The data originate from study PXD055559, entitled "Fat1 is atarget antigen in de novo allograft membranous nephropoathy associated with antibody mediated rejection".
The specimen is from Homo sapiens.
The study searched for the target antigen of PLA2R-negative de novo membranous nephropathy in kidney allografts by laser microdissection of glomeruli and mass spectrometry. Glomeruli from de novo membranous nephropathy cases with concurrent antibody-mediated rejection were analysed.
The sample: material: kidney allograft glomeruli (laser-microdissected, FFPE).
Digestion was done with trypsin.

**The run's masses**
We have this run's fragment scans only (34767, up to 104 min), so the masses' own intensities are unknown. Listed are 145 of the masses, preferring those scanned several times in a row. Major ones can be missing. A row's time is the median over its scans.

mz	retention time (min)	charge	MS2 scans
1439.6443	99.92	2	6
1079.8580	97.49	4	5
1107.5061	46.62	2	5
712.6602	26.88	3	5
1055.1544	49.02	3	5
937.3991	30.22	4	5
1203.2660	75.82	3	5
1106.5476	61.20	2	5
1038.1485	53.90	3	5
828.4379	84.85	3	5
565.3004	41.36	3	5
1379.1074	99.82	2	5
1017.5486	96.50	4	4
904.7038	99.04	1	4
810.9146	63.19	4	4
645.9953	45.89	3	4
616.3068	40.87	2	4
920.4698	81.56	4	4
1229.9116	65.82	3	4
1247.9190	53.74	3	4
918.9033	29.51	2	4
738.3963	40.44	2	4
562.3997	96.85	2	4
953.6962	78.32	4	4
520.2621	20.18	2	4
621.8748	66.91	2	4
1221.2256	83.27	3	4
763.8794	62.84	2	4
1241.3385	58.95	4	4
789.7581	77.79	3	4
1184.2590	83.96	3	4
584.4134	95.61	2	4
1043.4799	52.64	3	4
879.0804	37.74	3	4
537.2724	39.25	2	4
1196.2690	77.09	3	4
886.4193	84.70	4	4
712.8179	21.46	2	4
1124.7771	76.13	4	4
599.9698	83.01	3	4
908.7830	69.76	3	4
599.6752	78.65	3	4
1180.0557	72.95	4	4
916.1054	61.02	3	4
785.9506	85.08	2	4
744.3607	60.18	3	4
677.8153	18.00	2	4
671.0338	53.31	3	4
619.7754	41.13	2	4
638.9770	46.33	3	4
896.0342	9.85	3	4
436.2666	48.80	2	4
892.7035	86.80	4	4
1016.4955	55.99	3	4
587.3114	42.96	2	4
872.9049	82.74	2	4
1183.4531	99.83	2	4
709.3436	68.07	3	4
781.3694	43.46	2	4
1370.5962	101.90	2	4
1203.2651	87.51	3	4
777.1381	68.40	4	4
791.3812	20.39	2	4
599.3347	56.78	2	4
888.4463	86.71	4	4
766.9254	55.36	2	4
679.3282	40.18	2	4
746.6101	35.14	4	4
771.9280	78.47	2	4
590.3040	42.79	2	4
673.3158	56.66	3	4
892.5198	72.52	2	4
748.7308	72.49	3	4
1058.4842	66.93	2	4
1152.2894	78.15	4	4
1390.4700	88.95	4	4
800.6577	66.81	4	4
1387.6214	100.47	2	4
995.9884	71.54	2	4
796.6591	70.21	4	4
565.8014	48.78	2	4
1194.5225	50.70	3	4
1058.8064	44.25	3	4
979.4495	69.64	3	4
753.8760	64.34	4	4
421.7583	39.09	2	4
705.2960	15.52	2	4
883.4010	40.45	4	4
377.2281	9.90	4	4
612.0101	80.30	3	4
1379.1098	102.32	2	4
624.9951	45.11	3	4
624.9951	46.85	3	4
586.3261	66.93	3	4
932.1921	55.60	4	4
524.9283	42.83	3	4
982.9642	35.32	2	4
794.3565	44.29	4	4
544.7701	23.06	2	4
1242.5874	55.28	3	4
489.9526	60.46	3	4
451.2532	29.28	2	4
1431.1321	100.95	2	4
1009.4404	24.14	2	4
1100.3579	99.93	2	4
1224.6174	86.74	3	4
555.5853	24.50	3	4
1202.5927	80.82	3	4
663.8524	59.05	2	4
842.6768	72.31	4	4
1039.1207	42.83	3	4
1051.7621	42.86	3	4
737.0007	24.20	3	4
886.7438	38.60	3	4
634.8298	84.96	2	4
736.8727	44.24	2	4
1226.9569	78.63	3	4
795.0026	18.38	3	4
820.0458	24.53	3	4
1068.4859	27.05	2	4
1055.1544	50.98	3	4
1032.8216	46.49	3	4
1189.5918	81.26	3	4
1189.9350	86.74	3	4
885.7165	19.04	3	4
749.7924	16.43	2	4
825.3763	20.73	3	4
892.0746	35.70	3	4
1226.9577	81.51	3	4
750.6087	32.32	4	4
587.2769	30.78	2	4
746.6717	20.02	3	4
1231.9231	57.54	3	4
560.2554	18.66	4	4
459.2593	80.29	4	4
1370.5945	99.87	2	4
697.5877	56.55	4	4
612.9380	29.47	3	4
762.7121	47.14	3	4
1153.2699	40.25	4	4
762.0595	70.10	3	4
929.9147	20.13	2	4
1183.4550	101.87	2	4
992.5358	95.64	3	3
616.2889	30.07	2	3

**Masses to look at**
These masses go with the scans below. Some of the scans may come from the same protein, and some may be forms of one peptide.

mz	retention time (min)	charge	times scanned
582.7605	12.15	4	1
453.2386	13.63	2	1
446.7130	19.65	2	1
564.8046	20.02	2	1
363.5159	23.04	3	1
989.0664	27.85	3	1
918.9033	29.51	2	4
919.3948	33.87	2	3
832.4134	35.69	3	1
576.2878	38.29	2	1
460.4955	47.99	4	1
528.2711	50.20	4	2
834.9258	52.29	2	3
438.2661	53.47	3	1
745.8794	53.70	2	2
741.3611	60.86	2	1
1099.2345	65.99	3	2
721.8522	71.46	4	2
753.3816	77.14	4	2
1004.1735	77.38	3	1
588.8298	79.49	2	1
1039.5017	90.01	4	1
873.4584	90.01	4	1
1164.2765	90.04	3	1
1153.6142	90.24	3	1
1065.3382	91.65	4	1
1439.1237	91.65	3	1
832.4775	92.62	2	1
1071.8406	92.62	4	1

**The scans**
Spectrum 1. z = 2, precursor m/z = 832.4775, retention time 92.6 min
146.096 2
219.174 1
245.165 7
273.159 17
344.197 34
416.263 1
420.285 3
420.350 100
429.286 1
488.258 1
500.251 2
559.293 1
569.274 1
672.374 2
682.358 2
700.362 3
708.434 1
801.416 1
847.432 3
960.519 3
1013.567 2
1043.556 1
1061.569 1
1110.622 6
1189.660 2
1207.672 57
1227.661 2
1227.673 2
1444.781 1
Candidate: [+26.0157]-VFAIPPSFASIFLTK
Match confidence: 0.85
Protein: Immunoglobulin heavy constant mu (IGHM, P01871) (or a close relative)
Fragment assignments: 1207.672 = y11 | 344.197 = b3 | 273.159 = b2 | 245.165 = a2 | 1110.622 = y10 | 1013.567 = y9 | 500.251 = int PPSFA | 1189.660 = y11-18 | 1043.556 = b10 | 708.434 = y6

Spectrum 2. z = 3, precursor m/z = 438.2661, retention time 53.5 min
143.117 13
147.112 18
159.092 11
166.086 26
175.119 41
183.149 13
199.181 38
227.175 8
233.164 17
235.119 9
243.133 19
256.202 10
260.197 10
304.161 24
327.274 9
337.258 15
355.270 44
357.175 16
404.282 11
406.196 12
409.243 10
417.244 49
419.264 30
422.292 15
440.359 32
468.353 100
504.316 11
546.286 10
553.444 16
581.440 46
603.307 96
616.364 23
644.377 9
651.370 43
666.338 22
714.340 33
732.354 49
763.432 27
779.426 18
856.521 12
Candidate: not identified

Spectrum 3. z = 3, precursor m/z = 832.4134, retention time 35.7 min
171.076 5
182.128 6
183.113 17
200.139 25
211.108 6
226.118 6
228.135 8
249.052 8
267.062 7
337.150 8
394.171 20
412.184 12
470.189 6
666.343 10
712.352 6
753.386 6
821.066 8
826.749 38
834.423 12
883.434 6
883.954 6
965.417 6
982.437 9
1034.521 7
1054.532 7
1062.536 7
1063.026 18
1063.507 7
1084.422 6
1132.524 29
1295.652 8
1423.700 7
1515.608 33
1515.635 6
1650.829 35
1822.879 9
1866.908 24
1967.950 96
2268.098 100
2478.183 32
Candidate: QVGSGVTTDQVQAEAK[+14.0157]ESGPTTYK
Match confidence: 0.25
Alternatives: QVGSGVTTDQVQAE[+14.0157]AKESGPTTYK (0.05); QVGSGVTTDQVQAEAKE[+14.0157]SGPTTYK (0.05)
Too few site-determining ions to place the modification firmly.
Protein: Immunoglobulin heavy constant mu (IGHM, P01871) (or a close relative), if the peptide is right
Fragment assignments for the leading candidate: 2268.098 = y22 | 1967.950 = y18 | 826.749 = p-17(3+) | 1650.829 = y15 | 200.139 = a2 | 1866.908 = y17 | 412.184 = b5-17 | 666.343 = y6 | 228.135 = b2 | 1295.652 = y12 | 1423.700 = y13 | 1054.532 = b11-18 | 1062.536 = y20(2+) | 883.434 = y16(2+) | 712.352 = y13(2+) | 211.108 = b2-17 | 753.386 = y7

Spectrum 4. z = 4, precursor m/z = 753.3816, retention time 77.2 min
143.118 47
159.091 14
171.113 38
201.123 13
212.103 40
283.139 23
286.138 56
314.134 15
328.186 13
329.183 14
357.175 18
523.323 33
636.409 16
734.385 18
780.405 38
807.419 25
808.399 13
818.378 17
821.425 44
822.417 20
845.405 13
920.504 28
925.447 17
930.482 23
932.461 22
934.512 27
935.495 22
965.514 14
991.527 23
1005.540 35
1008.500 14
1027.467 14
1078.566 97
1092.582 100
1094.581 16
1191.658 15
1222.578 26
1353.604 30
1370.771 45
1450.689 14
Candidate: unknown

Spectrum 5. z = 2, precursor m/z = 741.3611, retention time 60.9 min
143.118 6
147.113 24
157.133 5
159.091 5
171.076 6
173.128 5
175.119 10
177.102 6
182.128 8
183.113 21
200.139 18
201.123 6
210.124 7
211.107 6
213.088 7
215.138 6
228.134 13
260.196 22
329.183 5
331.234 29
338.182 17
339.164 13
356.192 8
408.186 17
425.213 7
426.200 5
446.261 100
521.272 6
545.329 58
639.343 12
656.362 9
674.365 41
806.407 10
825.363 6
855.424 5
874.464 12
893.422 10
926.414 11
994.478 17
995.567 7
Candidate: QVQSLTC[+47.9847]EVDALK
Match confidence: 0.90
Protein: Vimentin (VIM, P08670)
Fragment assignments: 446.261 = y4 | 545.329 = y5 | 674.365 = y6 | 331.234 = y3 | 147.113 = y1 | 260.196 = y2 | 183.113 = int SL-18 | 200.139 = a2 | 338.182 = b3-18 | 339.164 = b3-17 | 228.134 = b2 | 639.343 = b6-18 | 926.414 = y8 | 656.362 = y6-18 | 356.192 = b3 | 425.213 = b4-18 | 210.124 = b2-18 | 201.123 = int SL | 215.138 = int LT | 211.107 = b2-17 | 825.363 = y7 | 173.128 = int SL-28 | 329.183 = int QSL | 426.200 = b4-17

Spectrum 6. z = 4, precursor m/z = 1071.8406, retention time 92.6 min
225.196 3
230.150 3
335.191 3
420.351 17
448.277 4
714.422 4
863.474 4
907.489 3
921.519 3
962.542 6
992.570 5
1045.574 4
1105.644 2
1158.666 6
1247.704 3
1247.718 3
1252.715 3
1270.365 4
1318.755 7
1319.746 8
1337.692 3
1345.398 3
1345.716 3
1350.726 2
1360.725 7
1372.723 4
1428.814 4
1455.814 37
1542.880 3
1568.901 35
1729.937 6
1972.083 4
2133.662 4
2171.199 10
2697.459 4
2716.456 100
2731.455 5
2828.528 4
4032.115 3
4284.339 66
Candidate: [+26.0157]-LLSHC[+57.0215]LLVTLAAHLPAEFTPAVHASLDKFLASVSTVLTSK
Match confidence: 0.35
Protein: Hemoglobin subunit alpha (HBA1, P69905) (or a close relative), if the peptide is right
Fragment assignments: 2716.456 = y26 | 4284.339 = p | 1455.814 = b13 | 1568.901 = b14 | 2171.199 = y21 | 1318.755 = b12 | 962.542 = b8 | 1158.666 = b10-18 | 992.570 = y10 | 863.474 = b7 | 1045.574 = b9-18 | 448.277 = y4 | 921.519 = y9 | 1252.715 = y12 | 1247.718 = b11 | 4032.115 = y38 | 225.196 = a2 | 335.191 = y3 | 1105.644 = y11

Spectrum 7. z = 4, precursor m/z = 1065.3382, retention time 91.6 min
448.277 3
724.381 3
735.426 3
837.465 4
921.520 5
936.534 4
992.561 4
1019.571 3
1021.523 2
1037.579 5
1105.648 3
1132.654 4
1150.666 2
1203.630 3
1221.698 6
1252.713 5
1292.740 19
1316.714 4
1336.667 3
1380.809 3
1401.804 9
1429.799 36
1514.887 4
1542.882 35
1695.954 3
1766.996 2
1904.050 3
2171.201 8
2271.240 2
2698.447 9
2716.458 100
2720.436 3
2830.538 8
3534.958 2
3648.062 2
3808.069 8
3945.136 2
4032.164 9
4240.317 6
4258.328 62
Candidate: LLSHC[+57.0215]LLVTLAAHLPAEFTPAVHASLDKFLASVSTVLTSK
Match confidence: 0.99
Protein: Hemoglobin subunit alpha (HBA1, P69905) (or a close relative)
Fragment assignments: 2716.458 = y26 | 4258.328 = p | 1429.799 = b13 | 1542.882 = b14 | 1292.740 = b12 | 4032.164 = y38 | 1401.804 = a13 | 2698.447 = y26-18 | 2171.201 = y21 | 3808.069 = y36 | 1221.698 = b11 | 1037.579 = b9 | 1252.713 = y12 | 921.520 = y9 | 1514.887 = a14 | 1132.654 = b10-18 | 992.561 = y10 | 1316.714 = b25-18(2+) | 936.534 = b8 | 837.465 = b7 | 1380.809 = y13 | 735.426 = y7 | 448.277 = y4 | 1904.050 = y18 | 724.381 = b6 | 1105.648 = y11 | 1019.571 = b9-18 | 1695.954 = y16 | 3534.958 = y34 | 1150.666 = b10 | 3945.136 = y37 | 1766.996 = y17 | 3648.062 = y35

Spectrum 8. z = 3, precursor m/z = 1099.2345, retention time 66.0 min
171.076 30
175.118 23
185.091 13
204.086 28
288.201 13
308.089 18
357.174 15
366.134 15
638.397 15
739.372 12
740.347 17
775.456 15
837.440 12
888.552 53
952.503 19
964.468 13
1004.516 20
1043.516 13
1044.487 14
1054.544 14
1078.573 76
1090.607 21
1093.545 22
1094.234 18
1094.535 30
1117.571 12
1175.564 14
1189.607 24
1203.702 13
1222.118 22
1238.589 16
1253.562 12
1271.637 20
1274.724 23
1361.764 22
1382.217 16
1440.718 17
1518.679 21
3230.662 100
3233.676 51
Candidate: VADALTNAVAHVDDM[+15.9949]PNALSALSDLHAHK[+14.0157]LR
Match confidence: 0.25
Alternatives: VADALTNAVAHVDDMP[+15.9949]NALSALSDLHAHK[+14.0157]LR (0.10)
Too few site-determining ions to place the modification firmly.
Protein: Hemoglobin subunit alpha (HBA1, P69905) (or a close relative), if the peptide is right
Fragment assignments for the leading candidate: 888.552 = y7 | 1094.535 = b22-18(2+) | 1274.724 = y11 | 175.118 = y1 | 1361.764 = y12 | 1093.545 = p-17(3+) | 1090.607 = y9 | 952.503 = y17(2+) | 638.397 = y5 | 775.456 = y6 | 357.174 = b4 | 288.201 = y2 | 1203.702 = y10 | 837.440 = b9-18 | 739.372 = b8-17

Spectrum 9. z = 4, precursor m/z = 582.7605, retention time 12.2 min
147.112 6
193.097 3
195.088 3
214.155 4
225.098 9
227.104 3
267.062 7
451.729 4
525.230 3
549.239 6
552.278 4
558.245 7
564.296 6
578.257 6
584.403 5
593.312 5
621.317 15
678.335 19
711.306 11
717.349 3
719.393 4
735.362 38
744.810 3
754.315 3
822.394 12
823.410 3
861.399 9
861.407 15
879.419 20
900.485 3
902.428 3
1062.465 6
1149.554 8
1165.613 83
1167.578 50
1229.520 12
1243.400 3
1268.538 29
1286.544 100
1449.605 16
Candidate: HSSGGGSR[+14.0157]GGSSSGGGYGSGGGGSSSVK
Match confidence: 0.35
Protein: Keratin, type II cytoskeletal 2 epidermal (KRT2, P35908) (or a close relative), a common contaminant, if the peptide is right
Fragment assignments: 1286.544 = b16 | 735.362 = y9 | 1268.538 = b16-18 | 879.419 = y11 | 678.335 = y8 | 1449.605 = b17 | 861.407 = y11-18 | 621.317 = y7 | 822.394 = y10 | 1229.520 = b15 | 225.098 = b2 | 558.245 = b13(2+) | 578.257 = p-18(4+) | 147.112 = y1 | 564.296 = y6 | 549.239 = b13-18(2+) | 744.810 = b18-18(2+) | 717.349 = y9-18

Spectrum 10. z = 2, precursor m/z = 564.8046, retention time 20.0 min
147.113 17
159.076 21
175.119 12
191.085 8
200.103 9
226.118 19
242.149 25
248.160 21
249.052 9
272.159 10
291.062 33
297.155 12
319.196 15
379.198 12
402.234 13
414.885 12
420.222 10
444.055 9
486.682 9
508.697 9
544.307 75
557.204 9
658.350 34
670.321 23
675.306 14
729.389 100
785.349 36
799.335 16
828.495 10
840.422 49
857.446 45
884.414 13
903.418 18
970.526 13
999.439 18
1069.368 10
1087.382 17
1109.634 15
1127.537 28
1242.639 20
Candidate: no peptide assigned
Some peaks fit a peptide that may have been co-isolated: KDVDGAYMTK, 2+, precursor 564.27. Ions: 147.113 = y1 | 248.160 = y2 | 379.198 = y3 | 670.321 = y6 | 785.349 = y7 | 884.414 = y8 | 999.439 = y9

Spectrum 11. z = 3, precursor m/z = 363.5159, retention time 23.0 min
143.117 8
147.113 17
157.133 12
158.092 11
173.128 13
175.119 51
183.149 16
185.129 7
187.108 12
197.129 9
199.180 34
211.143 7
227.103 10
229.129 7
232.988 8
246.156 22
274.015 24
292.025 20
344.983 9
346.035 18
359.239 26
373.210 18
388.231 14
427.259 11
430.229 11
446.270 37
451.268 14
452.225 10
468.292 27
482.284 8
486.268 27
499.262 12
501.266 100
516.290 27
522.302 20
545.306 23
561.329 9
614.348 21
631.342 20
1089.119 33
Candidate: QDVDNASLAR
Match confidence: 0.99
Protein: Vimentin (VIM, P08670)
Fragment assignments: 175.119 = y1 | 446.270 = y4 | 359.239 = y3 | 246.156 = y2 | 158.092 = y1-17 | 229.129 = y2-17

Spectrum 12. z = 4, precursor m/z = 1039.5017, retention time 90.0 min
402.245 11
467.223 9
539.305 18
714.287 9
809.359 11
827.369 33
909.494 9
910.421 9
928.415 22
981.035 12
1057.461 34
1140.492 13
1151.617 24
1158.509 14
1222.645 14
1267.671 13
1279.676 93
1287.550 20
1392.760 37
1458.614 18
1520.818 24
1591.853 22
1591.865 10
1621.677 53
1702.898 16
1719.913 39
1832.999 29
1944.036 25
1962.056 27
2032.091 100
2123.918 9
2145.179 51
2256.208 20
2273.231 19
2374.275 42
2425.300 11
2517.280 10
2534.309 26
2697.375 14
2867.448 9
Candidate: HSLEC[+57.0215]SLTETESNYC[+57.0215]AQLAQIQAQIGALEEQLHQVR
Match confidence: 0.99
Protein: Keratin, type I cytoskeletal 27 (KRT27, Q7Z3Y8) (or a close relative), a common contaminant
Fragment assignments: 2032.091 = y18 | 1279.676 = y11 | 2145.179 = y19 | 1719.913 = y15 | 1392.760 = y12 | 1057.461 = b9 | 827.369 = b7 | 1832.999 = y16 | 1944.036 = y17-17 | 1151.617 = y9 | 1520.818 = y13 | 928.415 = b8 | 1591.853 = y14 | 2256.208 = y20-17 | 1287.550 = b11 | 2273.231 = y20 | 539.305 = y4 | 1702.898 = y15-17 | 1158.509 = b10 | 1222.645 = y10 | 1140.492 = b10-18 | 981.035 = y17(2+) | 402.245 = y3 | 809.359 = b7-18 | 909.494 = y7 | 2123.918 = b18 | 714.287 = b6 | 467.223 = b4

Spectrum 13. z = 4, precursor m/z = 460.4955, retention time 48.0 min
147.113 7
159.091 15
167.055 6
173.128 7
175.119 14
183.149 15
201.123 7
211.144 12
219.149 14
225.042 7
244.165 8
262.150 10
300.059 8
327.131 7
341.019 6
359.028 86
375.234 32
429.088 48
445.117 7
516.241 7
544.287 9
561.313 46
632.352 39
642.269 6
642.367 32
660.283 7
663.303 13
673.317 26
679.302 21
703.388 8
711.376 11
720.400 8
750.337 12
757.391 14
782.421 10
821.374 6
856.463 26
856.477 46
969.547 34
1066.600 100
Candidate: ETNLDSLPLVDTHSK[+14.0157]R
Match confidence: 0.35
Protein: Vimentin (VIM, P08670), if the peptide is right
Fragment assignments: 1066.600 = y9 | 969.547 = y8 | 642.367 = y5 | 856.463 = y7 | 175.119 = y1 | 757.391 = y6 | 660.283 = b6 | 327.131 = b3-18 | 642.269 = b6-18

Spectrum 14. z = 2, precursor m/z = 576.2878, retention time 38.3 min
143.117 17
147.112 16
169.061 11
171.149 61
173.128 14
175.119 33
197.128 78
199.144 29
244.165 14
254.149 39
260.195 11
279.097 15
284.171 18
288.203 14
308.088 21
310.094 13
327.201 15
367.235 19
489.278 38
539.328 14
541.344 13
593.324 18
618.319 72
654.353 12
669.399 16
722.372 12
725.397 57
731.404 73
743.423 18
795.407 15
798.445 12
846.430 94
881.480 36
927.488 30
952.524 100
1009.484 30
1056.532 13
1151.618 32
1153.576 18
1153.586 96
Candidate: AAYDIEVNTR
Match confidence: 0.99
Protein: Flotillin-1 (FLOT1, O75955)
Fragment assignments: 846.430 = y7 | 731.404 = y6 | 618.319 = y5 | 489.278 = y4 | 175.119 = y1 | 1009.484 = y8

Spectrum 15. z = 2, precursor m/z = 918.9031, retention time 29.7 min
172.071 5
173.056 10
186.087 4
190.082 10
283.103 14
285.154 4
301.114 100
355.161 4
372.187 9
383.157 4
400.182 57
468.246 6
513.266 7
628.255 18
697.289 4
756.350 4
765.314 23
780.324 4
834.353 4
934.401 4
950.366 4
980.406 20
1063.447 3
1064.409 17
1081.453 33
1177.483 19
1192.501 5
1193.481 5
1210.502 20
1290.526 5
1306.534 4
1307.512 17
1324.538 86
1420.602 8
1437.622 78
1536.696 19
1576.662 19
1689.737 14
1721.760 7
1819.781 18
Candidate: DGQVINETSQHHDDLE
Match confidence: 0.99
Protein: Vimentin (VIM, P08670)
Fragment assignments: 301.114 = b3 | 1324.538 = y11 | 1437.622 = y12 | 400.182 = b4 | 1081.453 = y9 | 765.314 = y6 | 1210.502 = y10 | 980.406 = y8 | 1576.662 = b14 | 1536.696 = y13 | 628.255 = y5 | 1307.512 = y11-17 | 283.103 = b3-18 | 1689.737 = b15 | 173.056 = b2 | 372.187 = a4 | 1420.602 = y12-17 | 1721.760 = y15 | 513.266 = b5 | 756.350 = b7 | 780.324 = b14-17(2+) | 186.087 = int GQ | 1306.534 = y11-18 | 285.154 = int GQV | 383.157 = b4-17 | 1063.447 = y9-18

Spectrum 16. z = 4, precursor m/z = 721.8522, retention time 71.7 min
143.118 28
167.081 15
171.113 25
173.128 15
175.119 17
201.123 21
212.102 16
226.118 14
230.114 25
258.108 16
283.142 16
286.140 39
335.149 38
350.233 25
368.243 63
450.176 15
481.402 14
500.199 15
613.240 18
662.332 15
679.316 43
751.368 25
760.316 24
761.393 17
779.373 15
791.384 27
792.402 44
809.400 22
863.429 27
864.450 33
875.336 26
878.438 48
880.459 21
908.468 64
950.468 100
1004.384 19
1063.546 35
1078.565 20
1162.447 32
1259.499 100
Candidate: VADALTNAVAHVDDM[+15.9949]PNALSALSDLHAH
Match confidence: 0.55
Alternatives: VADALTNAVAHVDDMP[+15.9949]NALSALSDLHAH (0.30)
Too few site-determining ions to place the modification firmly.
Protein: Hemoglobin subunit alpha (HBA1, P69905) (or a close relative)
Fragment assignments for the leading candidate: 950.468 = y9 | 792.402 = y7 | 679.316 = y6 | 286.140 = b3 | 1063.546 = b11 | 143.118 = a2 | 863.429 = y8 | 171.113 = b2 | 258.108 = int ADA | 283.142 = int PNA

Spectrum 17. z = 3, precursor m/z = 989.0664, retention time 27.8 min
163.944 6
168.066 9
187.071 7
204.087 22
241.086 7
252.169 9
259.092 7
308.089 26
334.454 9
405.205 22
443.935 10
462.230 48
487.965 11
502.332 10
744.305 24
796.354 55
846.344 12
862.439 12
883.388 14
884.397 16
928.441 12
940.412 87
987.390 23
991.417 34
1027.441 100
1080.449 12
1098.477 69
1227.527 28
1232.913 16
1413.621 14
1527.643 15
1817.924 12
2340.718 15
Candidate: GSHGGGSGFGGESGGSYGGGEEASGSGGGYGGGSGK
Match confidence: 0.90
Protein: Keratin, type I cytoskeletal 9 (KRT9, P35527) (or a close relative), a common contaminant
Fragment assignments: 1027.441 = y13 | 940.412 = y12 | 1098.477 = y14 | 796.354 = y10 | 462.230 = y6 | 1227.527 = y15 | 744.305 = b9 | 987.390 = b12 | 405.205 = y5 | 884.397 = y11 isotope | 1527.643 = y19 | 883.388 = y11 | 259.092 = int EE | 187.071 = int GE

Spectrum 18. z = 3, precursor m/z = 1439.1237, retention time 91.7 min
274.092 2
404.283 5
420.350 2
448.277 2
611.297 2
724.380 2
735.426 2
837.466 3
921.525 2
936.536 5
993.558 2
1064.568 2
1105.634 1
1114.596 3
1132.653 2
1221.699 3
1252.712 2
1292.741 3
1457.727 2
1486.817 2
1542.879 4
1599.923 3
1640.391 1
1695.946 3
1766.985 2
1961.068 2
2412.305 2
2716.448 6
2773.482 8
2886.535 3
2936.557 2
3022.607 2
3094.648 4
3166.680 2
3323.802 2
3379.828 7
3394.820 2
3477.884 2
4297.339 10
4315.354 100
Candidate: LLSHC[+57.0215]LLVTLAAHLPAEFTPAVH[+57.0215]ASLDKFLASVSTVLTSK
Match confidence: 0.20
Alternatives: LLSHC[+57.0215]LLVTLAAH[+57.0215]LPAEFTPAVHASLDKFLASVSTVLTSK (0.15)
Too few site-determining ions to place the modification firmly.
Protein: Hemoglobin subunit alpha (HBA1, P69905) (or a close relative), if the peptide is right
Fragment assignments for the leading candidate: 4315.354 = p | 2773.482 = y26 | 3379.828 = y32 | 936.536 = b8 | 1542.879 = b14 | 3094.648 = y29 | 1221.699 = b11 | 837.466 = b7 | 1292.741 = b12 | 2886.535 = y27 | 1695.946 = y16 | 724.380 = b6 | 735.426 = y7 | 1132.653 = b10-18 | 611.297 = b5 | 448.277 = y4 | 3323.802 = b30 | 1961.068 = y18 | 1252.712 = y12 | 921.525 = y9 | 3394.820 = b31 | 1766.985 = y17 | 1105.634 = y11

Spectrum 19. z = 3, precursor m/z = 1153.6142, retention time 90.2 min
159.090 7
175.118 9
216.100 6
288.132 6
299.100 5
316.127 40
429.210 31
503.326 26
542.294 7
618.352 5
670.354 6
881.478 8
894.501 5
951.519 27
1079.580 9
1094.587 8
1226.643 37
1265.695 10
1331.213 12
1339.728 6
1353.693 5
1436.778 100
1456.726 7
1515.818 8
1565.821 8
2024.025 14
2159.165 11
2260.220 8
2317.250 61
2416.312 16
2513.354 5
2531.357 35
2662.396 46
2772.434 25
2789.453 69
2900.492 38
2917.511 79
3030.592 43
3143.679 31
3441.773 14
Candidate: WELLQQMNVGTRPINLEPIFQGYIDSLKR
Match confidence: 0.99
Protein: Keratin, type II cytoskeletal 2 epidermal (KRT2, P35908) (or a close relative), a common contaminant
Fragment assignments: 1436.778 = y12 | 2917.511 = y25 | 2789.453 = y24 | 2317.250 = y20 | 3030.592 = y26 | 316.127 = b2 | 2900.492 = y25-17 | 1226.643 = y10 | 429.210 = b3 | 3143.679 = y27 | 951.519 = y8 | 503.326 = y4 | 2772.434 = y24-17 | 2416.312 = y21 | 1331.213 = y23(2+) | 2159.165 = y18 | 1079.580 = y9 | 175.118 = y1 | 2260.220 = y19 | 1565.821 = y13 | 542.294 = b4 | 159.090 = W immonium | 1456.726 = b12 | 288.132 = a2 | 670.354 = b5 | 1339.728 = y11 | 2513.354 = y22-17 | 618.352 = y5 | 894.501 = y7

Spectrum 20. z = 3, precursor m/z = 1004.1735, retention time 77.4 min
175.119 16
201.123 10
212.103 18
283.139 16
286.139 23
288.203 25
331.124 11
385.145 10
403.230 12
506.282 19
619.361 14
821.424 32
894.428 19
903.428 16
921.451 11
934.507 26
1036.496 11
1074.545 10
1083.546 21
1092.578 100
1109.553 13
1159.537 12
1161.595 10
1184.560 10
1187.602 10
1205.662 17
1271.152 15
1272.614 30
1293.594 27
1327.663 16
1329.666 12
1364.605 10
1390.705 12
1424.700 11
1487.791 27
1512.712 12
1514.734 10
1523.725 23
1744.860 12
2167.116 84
Candidate: unassigned

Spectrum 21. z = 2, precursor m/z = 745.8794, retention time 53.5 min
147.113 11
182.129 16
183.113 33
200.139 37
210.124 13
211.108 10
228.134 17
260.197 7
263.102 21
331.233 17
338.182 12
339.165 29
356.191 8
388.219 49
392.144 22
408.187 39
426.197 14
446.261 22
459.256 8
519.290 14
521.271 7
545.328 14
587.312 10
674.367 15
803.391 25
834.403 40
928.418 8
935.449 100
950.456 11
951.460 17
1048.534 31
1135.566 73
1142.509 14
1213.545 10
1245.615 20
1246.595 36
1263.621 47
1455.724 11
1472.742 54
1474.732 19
Against scan 5, this peptide measures about 9.04 Da heavier. The peaks in common include scan 5's b2, b3, y1, y2, y3, y4, y5 and y6. Moved by the same mass: that scan's y7 to 834.403, y8 to 935.449.
Candidate: QVQSLTC[+57.0215]EVDALK
Match confidence: 0.99
Protein: Vimentin (VIM, P08670)
Fragment assignments: 935.449 = y8 | 1135.566 = y10 | 1263.621 = y11 | 834.403 = y7 | 200.139 = a2 | 1246.595 = y11-17 | 1048.534 = y9 | 339.165 = b3-17 | 446.261 = y4 | 1245.615 = y11-18 | 331.233 = y3 | 228.134 = b2 | 674.367 = y6 | 1142.509 = b10-18 | 545.328 = y5 | 426.197 = b4-17 | 210.124 = b2-18 | 338.182 = b3-18 | 147.113 = y1 | 1213.545 = b11-18 | 211.108 = b2-17 | 928.418 = b8-18 | 356.191 = b3 | 260.197 = y2

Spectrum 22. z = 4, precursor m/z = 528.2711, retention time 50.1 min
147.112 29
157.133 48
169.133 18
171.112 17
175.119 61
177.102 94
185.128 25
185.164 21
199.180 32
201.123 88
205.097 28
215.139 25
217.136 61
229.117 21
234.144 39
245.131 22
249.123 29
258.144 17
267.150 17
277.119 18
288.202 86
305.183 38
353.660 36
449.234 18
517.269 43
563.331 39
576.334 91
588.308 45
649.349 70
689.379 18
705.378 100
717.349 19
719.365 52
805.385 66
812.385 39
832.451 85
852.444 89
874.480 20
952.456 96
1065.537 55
Candidate: HRHM[+15.9949]GAVFLLSQEAGGDLR
Match confidence: 0.99
Protein: Integrin alpha-3 (ITGA3, P26006)
Fragment assignments: 952.456 = b8 | 288.202 = y2 | 805.385 = b7 | 175.119 = y1 | 1065.537 = b9 | 588.308 = y6 | 517.269 = y5 | 353.660 = b6(2+) | 717.349 = y7

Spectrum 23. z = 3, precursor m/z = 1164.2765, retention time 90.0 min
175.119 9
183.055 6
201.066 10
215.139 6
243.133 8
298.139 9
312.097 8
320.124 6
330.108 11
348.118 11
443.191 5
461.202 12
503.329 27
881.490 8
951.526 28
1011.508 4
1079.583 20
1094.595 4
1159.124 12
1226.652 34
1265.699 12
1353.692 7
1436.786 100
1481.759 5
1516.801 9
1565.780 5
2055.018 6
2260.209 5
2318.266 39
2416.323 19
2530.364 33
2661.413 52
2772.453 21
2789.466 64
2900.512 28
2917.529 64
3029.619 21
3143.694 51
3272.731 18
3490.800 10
Relative to scan 19, the neutral mass is about 31.99 Da heavier. Recurring here: that scan's y8, y9, y10, y12, y21, y24, y25 and y27. Moved by the same mass: scan 19's b2 to 348.118, b3 to 461.202.
Candidate: W[+31.9898]ELLQQMNVGTRPINLEPIFQGYIDSLKR
Match confidence: 0.90
Protein: Keratin, type II cytoskeletal 2 epidermal (KRT2, P35908) (or a close relative), a common contaminant
Fragment assignments: 1436.786 = y12 | 2917.529 = y25 | 2789.466 = y24 | 2661.413 = y23 | 3143.694 = y27 | 1226.652 = y10 | 2530.364 = y22 | 2900.512 = y25-17 | 951.526 = y8 | 503.329 = y4 | 2772.453 = y24-17 | 1079.583 = y9 | 2416.323 = y21 | 3272.731 = y28 | 1265.699 = y22(2+) | 461.202 = b3 | 1159.124 = y20(2+) | 348.118 = b2 | 330.108 = b2-18 | 3490.800 = p | 175.119 = y1 | 243.133 = int EL | 320.124 = a2 | 215.139 = int EL-28 | 2055.018 = b17 | 443.191 = b3-18

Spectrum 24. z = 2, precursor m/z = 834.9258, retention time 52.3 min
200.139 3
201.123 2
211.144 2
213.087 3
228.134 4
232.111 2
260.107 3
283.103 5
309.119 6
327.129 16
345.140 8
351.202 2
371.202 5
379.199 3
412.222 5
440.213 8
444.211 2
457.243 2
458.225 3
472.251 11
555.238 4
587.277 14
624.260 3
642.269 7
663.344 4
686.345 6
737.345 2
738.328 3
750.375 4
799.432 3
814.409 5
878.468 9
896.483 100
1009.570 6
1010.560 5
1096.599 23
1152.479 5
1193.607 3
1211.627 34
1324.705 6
Candidate: ETNLDSLPLVDTHSK
Match confidence: 0.99
Protein: Vimentin (VIM, P08670)
Fragment assignments: 896.483 = y8 | 1211.627 = y11 | 1096.599 = y10 | 327.129 = b3-18 | 587.277 = y5 | 472.251 = y4 | 878.468 = y8-18 | 440.213 = b4-18 | 345.140 = b3 | 642.269 = b6-18 | 686.345 = y6 | 1009.570 = y9 | 1324.705 = y12 | 371.202 = y3 | 228.134 = int NL | 663.344 = int PLVDTH | 555.238 = b5-18 | 213.087 = b2-18 | 458.225 = b4 | 200.139 = int NL-28 | 799.432 = y7 | 1193.607 = y11-18 | 201.123 = int SL | 444.211 = int TNLD | 211.144 = int LP

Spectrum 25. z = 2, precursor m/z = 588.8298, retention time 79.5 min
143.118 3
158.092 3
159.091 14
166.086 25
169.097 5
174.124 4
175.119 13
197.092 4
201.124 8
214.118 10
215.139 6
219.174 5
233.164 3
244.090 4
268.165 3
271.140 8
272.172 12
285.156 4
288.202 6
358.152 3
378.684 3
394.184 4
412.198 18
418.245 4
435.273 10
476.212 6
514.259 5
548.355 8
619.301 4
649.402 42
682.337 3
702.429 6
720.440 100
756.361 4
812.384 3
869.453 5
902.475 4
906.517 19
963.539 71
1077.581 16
Candidate: VNGWATLFLR
Match confidence: 0.99
Protein: Integrin alpha-3 (ITGA3, P26006)
Fragment assignments: 720.440 = y6 | 963.539 = y8 | 649.402 = y5 | 906.517 = y7 | 1077.581 = y9 | 159.091 = W immonium | 175.119 = y1 | 435.273 = y3 | 214.118 = b2 | 271.140 = b3 | 548.355 = y4 | 288.202 = y2 | 702.429 = y6-18 | 215.139 = int TL | 418.245 = y3-17 | 197.092 = b2-17 | 358.152 = int NGW | 158.092 = y1-17

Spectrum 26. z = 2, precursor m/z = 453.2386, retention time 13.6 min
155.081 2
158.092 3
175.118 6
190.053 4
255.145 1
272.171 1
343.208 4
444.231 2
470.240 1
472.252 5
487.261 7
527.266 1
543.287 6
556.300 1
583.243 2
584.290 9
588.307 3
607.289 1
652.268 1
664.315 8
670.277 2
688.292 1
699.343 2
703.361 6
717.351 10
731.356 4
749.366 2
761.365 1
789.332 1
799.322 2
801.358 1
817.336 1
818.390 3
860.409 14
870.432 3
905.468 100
Candidate: GR[+28.0313]GGGGGGFR
Match confidence: 0.90
Protein: Keratin, type II cytoskeletal 2 epidermal (KRT2, P35908) (or a close relative), a common contaminant
Fragment assignments: 905.468 = p | 584.290 = b8 | 664.315 = y8 | 175.118 = y1 | 703.361 = a9 | 731.356 = b9 | 158.092 = y1-17 | 444.231 = p-18(2+) | 607.289 = y7 | 470.240 = b6 | 527.266 = b7

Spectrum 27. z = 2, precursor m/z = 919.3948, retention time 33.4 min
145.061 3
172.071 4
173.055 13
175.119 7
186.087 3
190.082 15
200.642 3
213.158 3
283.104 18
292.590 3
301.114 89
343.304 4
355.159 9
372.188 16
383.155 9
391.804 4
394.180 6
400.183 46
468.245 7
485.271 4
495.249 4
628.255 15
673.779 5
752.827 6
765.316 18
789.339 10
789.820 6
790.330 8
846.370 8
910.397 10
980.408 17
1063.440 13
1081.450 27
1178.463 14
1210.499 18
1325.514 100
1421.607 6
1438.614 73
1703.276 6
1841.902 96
Relative to scan 15, this peptide measures about 0.98 Da heavier. Shared peaks include scan 15's b2, b3, b4, y5, y6, y8, y9 and y10. Moved by the same mass: that scan's y11 to 1325.514, y12 to 1438.614.
Candidate: DGQVIN[+0.9840]ETSQHHDDLE
Match confidence: 0.99
Protein: Vimentin (VIM, P08670)
Fragment assignments: 1325.514 = y11 | 301.114 = b3 | 1438.614 = y12 | 400.183 = b4 | 1081.450 = y9 | 765.316 = y6 | 1210.499 = y10 | 283.104 = b3-18 | 980.408 = y8 | 372.188 = a4 | 628.255 = y5 | 173.055 = b2 | 1063.440 = y9-18 | 910.397 = p-18(2+) | 789.339 = b14(2+) | 383.155 = b4-17 | 1421.607 = y12-17 | 495.249 = b5-18 | 145.061 = a2 | 186.087 = int GQ | 213.158 = int VI

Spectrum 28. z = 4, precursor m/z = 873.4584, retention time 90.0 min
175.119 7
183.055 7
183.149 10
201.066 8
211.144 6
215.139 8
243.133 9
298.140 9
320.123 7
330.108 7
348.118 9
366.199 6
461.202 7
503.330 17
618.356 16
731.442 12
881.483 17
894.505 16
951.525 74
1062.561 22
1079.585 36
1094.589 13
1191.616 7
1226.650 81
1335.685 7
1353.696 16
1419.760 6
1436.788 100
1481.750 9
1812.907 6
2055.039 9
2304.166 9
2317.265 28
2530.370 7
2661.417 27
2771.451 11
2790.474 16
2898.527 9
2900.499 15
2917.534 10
Same neutral mass as scan 23, in a different charge state and at about the same time. The peaks in common include that scan's y4, y8, y9, y10, y12, y22, y23 and y25.
Candidate: W[+31.9898]ELLQQMNVGTRPINLEPIFQGYIDSLKR
Match confidence: 0.90
Protein: Keratin, type II cytoskeletal 2 epidermal (KRT2, P35908) (or a close relative), a common contaminant
Fragment assignments: 1436.788 = y12 | 1226.650 = y10 | 951.525 = y8 | 1079.585 = y9 | 2317.265 = y20 | 2661.417 = y23 | 1062.561 = y9-17 | 503.330 = y4 | 894.505 = y7 | 618.356 = y5 | 2900.499 = y25-17 | 731.442 = y6 | 2771.451 = y24-18 | 2917.534 = y25 | 183.149 = int PI-28 | 348.118 = b2 | 2055.039 = b17 | 243.133 = int EL | 215.139 = int EL-28 | 320.123 = a2 | 330.108 = b2-18 | 175.119 = y1 | 461.202 = b3 | 2530.370 = y22 | 1419.760 = y12-17 | 1812.907 = b15 | 211.144 = int PI

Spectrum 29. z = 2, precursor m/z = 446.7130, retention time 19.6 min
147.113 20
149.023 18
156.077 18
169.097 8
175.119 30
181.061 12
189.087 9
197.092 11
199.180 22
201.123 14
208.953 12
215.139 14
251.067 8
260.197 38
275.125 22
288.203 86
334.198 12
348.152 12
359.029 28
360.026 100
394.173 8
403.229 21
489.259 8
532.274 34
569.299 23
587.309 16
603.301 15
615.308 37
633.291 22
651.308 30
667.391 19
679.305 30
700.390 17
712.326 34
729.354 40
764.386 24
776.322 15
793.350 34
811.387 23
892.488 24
Candidate: VNM[+15.9949]EDLR
Match confidence: 0.99
Protein: Septin-11 (SEPTIN11, Q9NVA2) (or a close relative)
Fragment assignments: 288.203 = y2 | 729.354 = y6-64 | 615.308 = y5-64 | 793.350 = y6 | 532.274 = y4 | 679.305 = y5 | 175.119 = y1 | 403.229 = y3 | 776.322 = y6-17 | 197.092 = b2-17

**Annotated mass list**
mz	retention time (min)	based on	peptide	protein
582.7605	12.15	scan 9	HSSGGGSR[+14.0157]GGSSSGGGYGSGGGGSSSVK (only a guess)	KRT2 (or a close relative), a contaminant, if the peptide is right
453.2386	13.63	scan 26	GR[+28.0313]GGGGGGFR	KRT2 (or a close relative), a contaminant
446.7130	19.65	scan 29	VNM[+15.9949]EDLR	SEPTIN11 (or a close relative)
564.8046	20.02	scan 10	unknown	-
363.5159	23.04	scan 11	QDVDNASLAR	VIM
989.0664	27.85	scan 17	GSHGGGSGFGGESGGSYGGGEEASGSGGGYGGGSGK	KRT9 (or a close relative), a contaminant
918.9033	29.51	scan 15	DGQVINETSQHHDDLE	VIM
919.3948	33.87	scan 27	DGQVIN[+0.9840]ETSQHHDDLE	VIM
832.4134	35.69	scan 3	QVGSGVTTDQVQAEAK[+14.0157]ESGPTTYK (only a guess)	IGHM (or a close relative), if the peptide is right
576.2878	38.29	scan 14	AAYDIEVNTR	FLOT1
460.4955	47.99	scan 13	ETNLDSLPLVDTHSK[+14.0157]R (only a guess)	VIM, if the peptide is right
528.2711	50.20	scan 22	HRHM[+15.9949]GAVFLLSQEAGGDLR	ITGA3
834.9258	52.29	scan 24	ETNLDSLPLVDTHSK	VIM
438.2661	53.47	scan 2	unknown	-
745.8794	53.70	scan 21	QVQSLTC[+57.0215]EVDALK	VIM
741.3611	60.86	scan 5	QVQSLTC[+47.9847]EVDALK	VIM
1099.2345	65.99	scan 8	VADALTNAVAHVDDM[+15.9949]PNALSALSDLHAHK[+14.0157]LR (only a guess)	HBA1 (or a close relative), if the peptide is right
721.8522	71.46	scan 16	VADALTNAVAHVDDM[+15.9949]PNALSALSDLHAH (site uncertain)	HBA1 (or a close relative)
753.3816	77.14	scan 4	unknown	-
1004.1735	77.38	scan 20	unknown	-
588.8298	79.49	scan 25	VNGWATLFLR	ITGA3
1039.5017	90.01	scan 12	HSLEC[+57.0215]SLTETESNYC[+57.0215]AQLAQIQAQIGALEEQLHQVR	KRT27 (or a close relative), a contaminant
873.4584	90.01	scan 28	W[+31.9898]ELLQQMNVGTRPINLEPIFQGYIDSLKR	KRT2 (or a close relative), a contaminant
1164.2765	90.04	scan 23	W[+31.9898]ELLQQMNVGTRPINLEPIFQGYIDSLKR	KRT2 (or a close relative), a contaminant
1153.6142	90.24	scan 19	WELLQQMNVGTRPINLEPIFQGYIDSLKR	KRT2 (or a close relative), a contaminant
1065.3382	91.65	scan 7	LLSHC[+57.0215]LLVTLAAHLPAEFTPAVHASLDKFLASVSTVLTSK	HBA1 (or a close relative)
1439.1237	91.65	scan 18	LLSHC[+57.0215]LLVTLAAHLPAEFTPAVH[+57.0215]ASLDKFLASVSTVLTSK (only a guess)	HBA1 (or a close relative), if the peptide is right
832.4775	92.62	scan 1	[+26.0157]-VFAIPPSFASIFLTK	IGHM (or a close relative)
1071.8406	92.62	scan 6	[+26.0157]-LLSHC[+57.0215]LLVTLAAHLPAEFTPAVHASLDKFLASVSTVLTSK (only a guess)	HBA1 (or a close relative), if the peptide is right

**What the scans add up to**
- Scans 5, 11, 15, 21, 24 and 27: 4 peptides of Vimentin (VIM, P08670). These scans cover residues 208-217, 322-334, 425-439 and 451-466 of its 466 residues. Scan 13 may belong here too.
- Scans 7 and 16: 2 peptides of Hemoglobin subunit alpha (HBA1, P69905). These scans cover residues 63-90 and 101-140 of its 142 residues. Scans 6, 8 and 18 may belong here too.
- Scans 19, 23, 26 and 28: 2 peptides of Keratin, type II cytoskeletal 2 epidermal (KRT2, P35908), a common contaminant. These scans cover residues 11-20 and 210-238 of its 639 residues. 1 of the peptides could also come from a close relative. Scan 9 may belong here too.
- Scans 22 and 25: 2 peptides of Integrin alpha-3 (ITGA3, P26006). These scans cover residues 275-293 and 950-959 of its 1051 residues.